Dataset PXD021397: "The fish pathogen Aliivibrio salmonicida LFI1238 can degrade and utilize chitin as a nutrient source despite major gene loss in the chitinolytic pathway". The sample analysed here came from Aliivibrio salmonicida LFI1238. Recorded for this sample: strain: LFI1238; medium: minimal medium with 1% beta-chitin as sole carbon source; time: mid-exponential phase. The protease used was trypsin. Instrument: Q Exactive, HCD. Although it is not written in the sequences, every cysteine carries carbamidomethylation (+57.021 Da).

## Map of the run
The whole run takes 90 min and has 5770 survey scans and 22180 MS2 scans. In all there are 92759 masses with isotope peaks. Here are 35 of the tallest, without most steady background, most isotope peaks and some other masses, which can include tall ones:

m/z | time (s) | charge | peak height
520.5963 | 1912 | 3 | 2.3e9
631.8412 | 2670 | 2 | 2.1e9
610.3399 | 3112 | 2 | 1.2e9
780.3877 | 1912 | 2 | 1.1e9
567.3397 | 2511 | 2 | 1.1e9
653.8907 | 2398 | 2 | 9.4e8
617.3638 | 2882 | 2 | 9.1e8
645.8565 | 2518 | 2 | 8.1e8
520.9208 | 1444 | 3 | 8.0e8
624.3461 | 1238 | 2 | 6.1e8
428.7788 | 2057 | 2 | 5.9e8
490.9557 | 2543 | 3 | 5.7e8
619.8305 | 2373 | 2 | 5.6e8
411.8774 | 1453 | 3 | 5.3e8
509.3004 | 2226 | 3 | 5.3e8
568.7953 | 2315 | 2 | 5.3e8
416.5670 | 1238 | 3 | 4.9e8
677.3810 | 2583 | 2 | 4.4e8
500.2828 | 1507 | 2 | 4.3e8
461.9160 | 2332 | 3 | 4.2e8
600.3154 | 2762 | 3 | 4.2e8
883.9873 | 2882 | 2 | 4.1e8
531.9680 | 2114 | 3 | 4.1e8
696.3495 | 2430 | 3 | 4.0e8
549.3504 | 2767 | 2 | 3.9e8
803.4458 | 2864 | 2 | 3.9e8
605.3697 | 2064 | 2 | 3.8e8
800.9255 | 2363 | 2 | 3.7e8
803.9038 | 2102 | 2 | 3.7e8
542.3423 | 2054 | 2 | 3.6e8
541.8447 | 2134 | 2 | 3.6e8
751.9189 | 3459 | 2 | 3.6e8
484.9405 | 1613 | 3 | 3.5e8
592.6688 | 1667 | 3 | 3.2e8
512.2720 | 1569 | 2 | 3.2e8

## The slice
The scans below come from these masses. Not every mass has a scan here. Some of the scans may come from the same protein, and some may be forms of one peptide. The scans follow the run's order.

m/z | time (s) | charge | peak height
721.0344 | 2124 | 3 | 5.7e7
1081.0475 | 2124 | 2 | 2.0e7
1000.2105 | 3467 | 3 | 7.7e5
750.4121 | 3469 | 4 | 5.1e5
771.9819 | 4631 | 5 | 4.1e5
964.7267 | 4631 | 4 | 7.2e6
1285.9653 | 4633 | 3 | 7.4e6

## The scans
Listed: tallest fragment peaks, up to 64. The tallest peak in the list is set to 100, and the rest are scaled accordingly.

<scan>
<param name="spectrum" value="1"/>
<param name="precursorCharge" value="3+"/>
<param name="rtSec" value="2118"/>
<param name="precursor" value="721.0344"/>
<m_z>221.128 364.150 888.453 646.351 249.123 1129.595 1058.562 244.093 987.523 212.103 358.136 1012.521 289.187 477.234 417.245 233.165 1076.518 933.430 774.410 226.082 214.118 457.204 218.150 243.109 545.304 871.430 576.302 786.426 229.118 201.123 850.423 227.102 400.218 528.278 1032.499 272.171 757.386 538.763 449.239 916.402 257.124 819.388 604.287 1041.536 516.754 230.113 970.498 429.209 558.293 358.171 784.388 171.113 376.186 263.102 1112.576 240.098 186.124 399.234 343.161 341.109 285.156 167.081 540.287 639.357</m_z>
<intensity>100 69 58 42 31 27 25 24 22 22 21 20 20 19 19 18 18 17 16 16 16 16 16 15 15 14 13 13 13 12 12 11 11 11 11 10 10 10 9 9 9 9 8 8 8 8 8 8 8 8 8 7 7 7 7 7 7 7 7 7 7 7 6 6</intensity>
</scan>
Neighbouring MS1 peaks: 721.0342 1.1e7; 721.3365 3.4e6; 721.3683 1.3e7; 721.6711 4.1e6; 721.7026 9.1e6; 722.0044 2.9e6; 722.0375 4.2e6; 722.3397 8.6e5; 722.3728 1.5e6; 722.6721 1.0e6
Peaks accounted for: 218.150 is y2, 289.187 is y3, 417.245 is y4, 545.304 is y5, 646.351 is y6, 774.410 is y7, 888.453 is y8, 987.523 is y9, 1058.562 is y10, 1129.595 is y11, 249.123 is b2, 364.150 is b3, 477.234 is b4, 576.302 is b5, 819.388 is b7, 933.430 is b8, 1032.499 is b9, 201.123 is y2-NH3, 399.234 is y4-H2O, 400.218 is y4-NH3, 528.278 is y5-NH3, 757.386 is y7-NH3, 871.430 is y8-NH3, 970.498 is y9-NH3, 1041.536 is y10-NH3, 1112.576 is y11-NH3, 784.388 is y15-H2O^2+, 558.293 is b5-H2O, 916.402 is b8-NH3, 221.128 is a2, 449.239 is a4, 171.113 is internal VA, 186.124 is internal VN-CO, 212.103 is internal QT-H2O, 214.118 is internal VN, 226.082 is internal NE-H2O, 229.118 is internal DL, 230.113 is internal QT, 243.109 is internal NQ, 244.093 is internal NE, 257.124 is internal QQ, 263.102 is internal FD, 285.156 is internal NVA, 343.161 is internal VNE, 358.136 is internal NEN, 358.171 is internal QTQ, 429.209 is internal TQQA, 457.204 is internal VNEN
Peptide: TFDLVNENVAAVNQTQQAAK, firm, 99%
Probable second peptide in the scan: FLDDAGQQPNPEFVM[Oxidation]NAPR, charge 3, m/z 721.34; its peaks: 272.171 is y2, 376.186 is b3, 604.287 is y5, 850.423 is y7, 1076.518 is y9

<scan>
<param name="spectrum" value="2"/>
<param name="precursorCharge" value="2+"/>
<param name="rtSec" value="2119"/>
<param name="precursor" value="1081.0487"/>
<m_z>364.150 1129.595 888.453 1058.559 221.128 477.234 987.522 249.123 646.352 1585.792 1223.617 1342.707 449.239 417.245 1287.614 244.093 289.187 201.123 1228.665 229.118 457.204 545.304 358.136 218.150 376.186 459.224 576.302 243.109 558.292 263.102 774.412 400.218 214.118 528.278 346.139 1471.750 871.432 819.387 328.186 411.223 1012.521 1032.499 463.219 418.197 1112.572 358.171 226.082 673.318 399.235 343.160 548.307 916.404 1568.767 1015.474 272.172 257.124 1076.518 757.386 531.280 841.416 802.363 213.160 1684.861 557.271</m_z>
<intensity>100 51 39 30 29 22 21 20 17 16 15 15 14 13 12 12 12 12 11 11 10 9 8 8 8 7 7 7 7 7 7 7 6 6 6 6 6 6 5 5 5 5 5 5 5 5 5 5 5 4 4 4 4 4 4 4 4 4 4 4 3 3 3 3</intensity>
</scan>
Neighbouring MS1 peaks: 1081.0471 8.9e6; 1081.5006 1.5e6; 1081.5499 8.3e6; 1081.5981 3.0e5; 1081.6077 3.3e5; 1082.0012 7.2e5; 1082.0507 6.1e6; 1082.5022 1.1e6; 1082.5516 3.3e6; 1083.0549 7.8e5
Same neutral mass as scan 1, in a different charge state and at about the same time. Recurring here: that scan's y4, y5, y6, y7, y8, y9, y10 and y11.
Peaks accounted for: 218.150 is y2, 289.187 is y3, 417.245 is y4, 545.304 is y5, 646.352 is y6, 774.412 is y7, 888.453 is y8, 987.522 is y9, 1058.559 is y10, 1129.595 is y11, 1228.665 is y12, 1342.707 is y13, 1471.750 is y14, 1585.792 is y15, 1684.861 is y16, 249.123 is b2, 364.150 is b3, 477.234 is b4, 576.302 is b5, 819.387 is b7, 1032.499 is b9, 201.123 is y2-NH3, 399.235 is y4-H2O, 400.218 is y4-NH3, 528.278 is y5-NH3, 757.386 is y7-NH3, 871.432 is y8-NH3, 1112.572 is y11-NH3, 1568.767 is y15-NH3, 346.139 is b3-H2O, 459.224 is b4-H2O, 558.292 is b5-H2O, 673.318 is b6-NH3, 802.363 is b7-NH3, 916.404 is b8-NH3, 1015.474 is b9-NH3, 221.128 is a2, 449.239 is a4, 548.307 is a5, 213.160 is internal LV, 214.118 is internal VN, 226.082 is internal NE-H2O, 229.118 is internal DL, 243.109 is internal NQ, 244.093 is internal NE, 257.124 is internal QQ, 263.102 is internal FD, 328.186 is internal DLV, 343.160 is internal VNE, 358.136 is internal NEN, 358.171 is internal QTQ, 376.186 is internal FDL, 457.204 is internal VNEN
Peptide: TFDLVNENVAAVNQTQQAAK, firm, 99%

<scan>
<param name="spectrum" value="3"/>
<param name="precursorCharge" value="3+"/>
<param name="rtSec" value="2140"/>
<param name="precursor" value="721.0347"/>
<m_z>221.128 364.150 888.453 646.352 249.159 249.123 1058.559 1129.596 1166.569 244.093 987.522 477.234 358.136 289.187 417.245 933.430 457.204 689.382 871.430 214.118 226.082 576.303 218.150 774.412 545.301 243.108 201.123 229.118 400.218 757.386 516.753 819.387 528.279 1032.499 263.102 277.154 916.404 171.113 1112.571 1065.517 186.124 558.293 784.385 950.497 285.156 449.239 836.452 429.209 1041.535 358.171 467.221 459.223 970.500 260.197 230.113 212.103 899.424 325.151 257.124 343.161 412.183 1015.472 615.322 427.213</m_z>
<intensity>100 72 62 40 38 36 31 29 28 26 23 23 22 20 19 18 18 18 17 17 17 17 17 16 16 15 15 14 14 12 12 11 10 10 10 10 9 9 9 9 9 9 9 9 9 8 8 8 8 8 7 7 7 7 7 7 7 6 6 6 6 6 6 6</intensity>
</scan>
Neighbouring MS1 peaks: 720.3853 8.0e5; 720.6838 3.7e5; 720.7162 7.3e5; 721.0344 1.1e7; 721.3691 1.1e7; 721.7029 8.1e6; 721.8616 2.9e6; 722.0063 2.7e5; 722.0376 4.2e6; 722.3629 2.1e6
The same neutral mass as scan 2, in a different charge state and at about the same time. Shared peaks include that scan's y4, y5, y6, y7, y8, y9, y10 and y11.
Peaks accounted for: 218.150 is y2, 289.187 is y3, 417.245 is y4, 545.301 is y5, 646.352 is y6, 774.412 is y7, 888.453 is y8, 987.522 is y9, 1058.559 is y10, 1129.596 is y11, 249.123 is b2, 364.150 is b3, 477.234 is b4, 576.303 is b5, 819.387 is b7, 933.430 is b8, 1032.499 is b9, 201.123 is y2-NH3, 400.218 is y4-NH3, 528.279 is y5-NH3, 757.386 is y7-NH3, 871.430 is y8-NH3, 970.500 is y9-NH3, 1041.535 is y10-NH3, 1112.571 is y11-NH3, 459.223 is b4-H2O, 558.293 is b5-H2O, 916.404 is b8-NH3, 1015.472 is b9-NH3, 221.128 is a2, 449.239 is a4, 171.113 is internal VA, 186.124 is internal VN-CO, 212.103 is internal QT-H2O, 214.118 is internal VN, 226.082 is internal NE-H2O, 229.118 is internal DL, 230.113 is internal QT, 243.108 is internal NQ, 244.093 is internal NE, 257.124 is internal QQ, 263.102 is internal FD, 285.156 is internal NVA, 325.151 is internal VNE-H2O, 343.161 is internal VNE, 358.136 is internal NEN, 358.171 is internal QTQ, 429.209 is internal TQQA, 457.204 is internal VNEN
Peptide: TFDLVNENVAAVNQTQQAAK, firm, 99%

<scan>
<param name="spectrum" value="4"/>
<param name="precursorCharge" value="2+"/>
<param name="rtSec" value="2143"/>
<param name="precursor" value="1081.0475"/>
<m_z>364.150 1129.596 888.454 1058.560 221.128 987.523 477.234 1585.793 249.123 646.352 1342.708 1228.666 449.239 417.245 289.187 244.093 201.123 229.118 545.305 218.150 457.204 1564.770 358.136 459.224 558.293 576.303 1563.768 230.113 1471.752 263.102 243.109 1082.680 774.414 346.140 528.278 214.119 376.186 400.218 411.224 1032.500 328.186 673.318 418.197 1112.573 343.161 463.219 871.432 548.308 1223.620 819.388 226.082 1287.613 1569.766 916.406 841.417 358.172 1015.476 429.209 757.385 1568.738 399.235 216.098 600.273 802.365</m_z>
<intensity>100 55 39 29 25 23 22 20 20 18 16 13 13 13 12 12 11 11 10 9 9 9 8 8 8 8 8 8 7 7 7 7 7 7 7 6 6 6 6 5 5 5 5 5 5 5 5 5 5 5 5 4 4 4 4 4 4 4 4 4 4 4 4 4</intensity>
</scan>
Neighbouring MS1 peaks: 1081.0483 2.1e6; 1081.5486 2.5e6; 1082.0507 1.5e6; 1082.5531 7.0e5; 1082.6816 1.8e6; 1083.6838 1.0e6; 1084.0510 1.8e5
Same neutral mass as scan 1, at another charge and at about the same time. The peaks in common include that scan's y4, y5, y6, y7, y8, y9, y10 and y11.
Peaks accounted for: 218.150 is y2, 289.187 is y3, 417.245 is y4, 545.305 is y5, 646.352 is y6, 774.414 is y7, 888.454 is y8, 987.523 is y9, 1058.560 is y10, 1129.596 is y11, 1228.666 is y12, 1342.708 is y13, 1471.752 is y14, 1585.793 is y15, 249.123 is b2, 364.150 is b3, 477.234 is b4, 576.303 is b5, 819.388 is b7, 1032.500 is b9, 201.123 is y2-NH3, 399.235 is y4-H2O, 400.218 is y4-NH3, 528.278 is y5-NH3, 757.385 is y7-NH3, 871.432 is y8-NH3, 1112.573 is y11-NH3, 346.140 is b3-H2O, 459.224 is b4-H2O, 558.293 is b5-H2O, 673.318 is b6-NH3, 802.365 is b7-NH3, 916.406 is b8-NH3, 1015.476 is b9-NH3, 221.128 is a2, 449.239 is a4, 548.308 is a5, 214.119 is internal VN, 216.098 is internal NE-CO, 226.082 is internal NE-H2O, 229.118 is internal DL, 230.113 is internal QT, 243.109 is internal NQ, 244.093 is internal NE, 263.102 is internal FD, 328.186 is internal DLV, 343.161 is internal VNE, 358.136 is internal NEN, 358.172 is internal QTQ, 376.186 is internal FDL, 429.209 is internal TQQA, 457.204 is internal VNEN
Peptide: TFDLVNENVAAVNQTQQAAK, firm, 99%

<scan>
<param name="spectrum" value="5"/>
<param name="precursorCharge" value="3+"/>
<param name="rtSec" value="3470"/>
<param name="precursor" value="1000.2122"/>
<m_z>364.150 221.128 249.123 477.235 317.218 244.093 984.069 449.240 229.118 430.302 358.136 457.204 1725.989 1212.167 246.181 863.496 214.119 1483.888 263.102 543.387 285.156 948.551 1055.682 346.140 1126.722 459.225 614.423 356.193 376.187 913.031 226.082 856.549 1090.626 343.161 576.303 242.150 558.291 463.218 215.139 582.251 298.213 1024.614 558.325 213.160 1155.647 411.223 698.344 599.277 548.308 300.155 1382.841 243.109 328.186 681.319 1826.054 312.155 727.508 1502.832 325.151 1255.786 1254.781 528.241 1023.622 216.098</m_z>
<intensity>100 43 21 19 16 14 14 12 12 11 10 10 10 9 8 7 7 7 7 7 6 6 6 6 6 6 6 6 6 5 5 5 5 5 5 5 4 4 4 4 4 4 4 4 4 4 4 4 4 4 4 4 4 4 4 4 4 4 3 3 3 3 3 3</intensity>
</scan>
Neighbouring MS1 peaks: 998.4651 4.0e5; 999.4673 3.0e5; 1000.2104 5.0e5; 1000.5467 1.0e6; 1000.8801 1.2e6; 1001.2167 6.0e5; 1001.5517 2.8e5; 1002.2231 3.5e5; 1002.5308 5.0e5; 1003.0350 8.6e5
Relative to scan 2, the neutral mass is about 837.53 Da heavier. The peaks in common include scan 2's b2, b3, b4 and b5. Moved by the same mass: that scan's y2 to 1055.682 (y10 here), y3 to 1126.722 (y11 here), y4 to 1254.781 (y12 here), y5 to 1382.841 (y13 here), y6 to 1483.888 (y14 here).
Peaks accounted for: 246.181 is y2, 317.218 is y3, 430.302 is y4, 543.387 is y5, 614.423 is y6, 727.508 is y7, 856.549 is y8, 1055.682 is y10, 1126.722 is y11, 1254.781 is y12, 1382.841 is y13, 1483.888 is y14, 1725.989 is y16, 863.496 is y16^2+, 913.031 is y17^2+, 948.551 is y18^2+, 984.069 is y19^2+, 1090.626 is y21^2+, 1212.167 is y23^2+, 249.123 is b2, 364.150 is b3, 477.235 is b4, 576.303 is b5, 346.140 is b3-H2O, 459.225 is b4-H2O, 558.291 is b5-H2O, 221.128 is a2, 449.240 is a4, 548.308 is a5, 213.160 is internal LV, 214.119 is internal VN, 216.098 is internal NE-CO, 226.082 is internal NE-H2O, 229.118 is internal DL, 242.150 is internal VAA, 243.109 is internal NQ, 244.093 is internal NE, 263.102 is internal FD, 285.156 is internal NVA, 298.213 is internal LAL, 325.151 is internal VNE-H2O, 328.186 is internal DLV, 343.161 is internal VNE, 356.193 is internal NVAA, 358.136 is internal NEN, 376.187 is internal FDL, 457.204 is internal VNEN, 1255.786 is y12 isotope
Peptide: TFDLVNENVAAVNQTQQAAKELALLAVK, firm, 99%

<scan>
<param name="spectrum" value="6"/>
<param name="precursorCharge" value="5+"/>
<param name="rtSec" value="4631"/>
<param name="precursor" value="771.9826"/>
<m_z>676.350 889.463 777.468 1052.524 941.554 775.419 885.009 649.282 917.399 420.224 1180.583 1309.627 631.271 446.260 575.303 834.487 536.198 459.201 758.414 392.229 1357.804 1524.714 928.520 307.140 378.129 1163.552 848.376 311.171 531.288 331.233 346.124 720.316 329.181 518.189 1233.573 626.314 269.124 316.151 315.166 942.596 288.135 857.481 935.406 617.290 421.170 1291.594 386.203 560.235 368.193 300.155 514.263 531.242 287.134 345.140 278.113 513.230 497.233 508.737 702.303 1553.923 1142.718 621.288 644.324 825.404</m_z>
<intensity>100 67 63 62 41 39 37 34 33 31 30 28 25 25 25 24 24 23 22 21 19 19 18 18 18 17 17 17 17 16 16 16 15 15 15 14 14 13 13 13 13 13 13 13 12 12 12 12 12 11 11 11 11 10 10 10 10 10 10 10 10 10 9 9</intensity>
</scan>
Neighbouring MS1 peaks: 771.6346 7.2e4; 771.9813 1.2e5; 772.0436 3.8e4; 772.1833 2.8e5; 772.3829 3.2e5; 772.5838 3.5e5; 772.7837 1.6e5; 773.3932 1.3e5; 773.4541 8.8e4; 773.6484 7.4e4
Peaks accounted for: 331.233 is y3, 446.260 is y4, 575.303 is y5, 676.350 is y6, 775.419 is y7, 889.463 is y8, 1052.524 is y9, 1180.583 is y10, 1309.627 is y11, 1524.714 is y13, 421.170 is b4, 536.198 is b5, 649.282 is b6, 720.316 is b7, 848.376 is b8, 935.406 is b9, 1233.573 is b12, 1163.552 is y10-NH3, 288.135 is b3-H2O, 518.189 is b5-H2O, 631.271 is b6-H2O, 702.303 is b7-H2O, 917.399 is b9-H2O, 621.288 is a6, 269.124 is internal AQS-H2O, 278.113 is internal YN, 287.134 is internal AQS, 300.155 is internal DIA, 311.171 is internal INT-H2O, 315.166 is internal QSV, 316.151 is internal ISD, 329.181 is internal INT, 345.140 is internal SQE, 346.124 is internal TED, 378.129 is internal FDD, 386.203 is internal AQSV
Peptide: ASFDDIAQSVQAISDINTLVATASQEQYNVTEDIAK, good, 90%

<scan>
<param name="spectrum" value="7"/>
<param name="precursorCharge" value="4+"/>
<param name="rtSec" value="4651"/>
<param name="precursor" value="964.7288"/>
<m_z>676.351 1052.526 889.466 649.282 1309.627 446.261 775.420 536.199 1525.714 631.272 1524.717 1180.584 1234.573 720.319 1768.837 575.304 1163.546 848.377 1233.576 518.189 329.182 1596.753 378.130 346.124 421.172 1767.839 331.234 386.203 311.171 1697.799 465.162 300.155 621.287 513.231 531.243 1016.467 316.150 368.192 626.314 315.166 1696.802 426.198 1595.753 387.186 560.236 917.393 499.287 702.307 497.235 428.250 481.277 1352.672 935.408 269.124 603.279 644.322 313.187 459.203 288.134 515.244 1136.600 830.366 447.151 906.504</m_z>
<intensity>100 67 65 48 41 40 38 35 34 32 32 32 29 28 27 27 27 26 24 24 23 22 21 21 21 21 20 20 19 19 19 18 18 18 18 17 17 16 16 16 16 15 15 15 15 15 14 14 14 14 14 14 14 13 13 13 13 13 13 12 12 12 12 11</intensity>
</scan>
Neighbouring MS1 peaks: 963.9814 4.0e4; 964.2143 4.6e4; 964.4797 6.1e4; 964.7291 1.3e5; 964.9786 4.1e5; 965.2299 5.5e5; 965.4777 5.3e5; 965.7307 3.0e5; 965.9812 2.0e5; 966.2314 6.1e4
The same neutral mass as scan 6, in a different charge state and at about the same time. Recurring here: scan 6's y5, y6, y7, y8, y9, y10, y11 and y13.
Peaks accounted for: 331.234 is y3, 446.261 is y4, 575.304 is y5, 676.351 is y6, 775.420 is y7, 889.466 is y8, 1052.526 is y9, 1180.584 is y10, 1309.627 is y11, 1524.717 is y13, 1595.753 is y14, 1696.802 is y15, 1767.839 is y16, 421.172 is b4, 536.199 is b5, 649.282 is b6, 720.319 is b7, 848.377 is b8, 935.408 is b9, 1233.576 is b12, 428.250 is y4-H2O, 288.134 is b3-H2O, 518.189 is b5-H2O, 631.272 is b6-H2O, 702.307 is b7-H2O, 830.366 is b8-H2O, 917.393 is b9-H2O, 1016.467 is b10-H2O, 621.287 is a6, 300.155 is internal DIA, 311.171 is internal INT-H2O, 313.187 is internal IAQ, 315.166 is internal QSV, 316.150 is internal ISD, 329.182 is internal INT, 346.124 is internal TED, 378.130 is internal FDD, 386.203 is internal AQSV, 387.186 is internal AISD, 465.162 is internal SFDD, 1234.573 is b12 isotope, 1525.714 is y13 isotope, 1596.753 is y14 isotope, 1697.799 is y15 isotope, 1768.837 is y16 isotope
Peptide: ASFDDIAQSVQAISDINTLVATASQEQYNVTEDIAK, firm, 99%

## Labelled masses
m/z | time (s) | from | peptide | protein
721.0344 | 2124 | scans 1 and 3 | TFDLVNENVAAVNQTQQAAK | Methyl-accepting chemotaxis protein (B6EQF2)
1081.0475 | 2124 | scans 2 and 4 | TFDLVNENVAAVNQTQQAAK | Methyl-accepting chemotaxis protein (B6EQF2)
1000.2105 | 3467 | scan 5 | TFDLVNENVAAVNQTQQAAKELALLAVK | Methyl-accepting chemotaxis protein (B6EQF2)
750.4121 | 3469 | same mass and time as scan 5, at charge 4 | TFDLVNENVAAVNQTQQAAKELALLAVK | Methyl-accepting chemotaxis protein (B6EQF2)
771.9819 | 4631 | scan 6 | ASFDDIAQSVQAISDINTLVATASQEQYNVTEDIAK | Methyl-accepting chemotaxis protein (B6EQF2)
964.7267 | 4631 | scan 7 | ASFDDIAQSVQAISDINTLVATASQEQYNVTEDIAK | Methyl-accepting chemotaxis protein (B6EQF2)
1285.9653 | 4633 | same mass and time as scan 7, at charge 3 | ASFDDIAQSVQAISDINTLVATASQEQYNVTEDIAK | Methyl-accepting chemotaxis protein (B6EQF2)

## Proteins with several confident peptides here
- Scans 1, 2, 3, 4, 5, 6 and 7: 3 peptides of Methyl-accepting chemotaxis protein (VSAL_II0170, B6EQF2). These scans cover residues 465-500 and 505-532 of its 543 residues.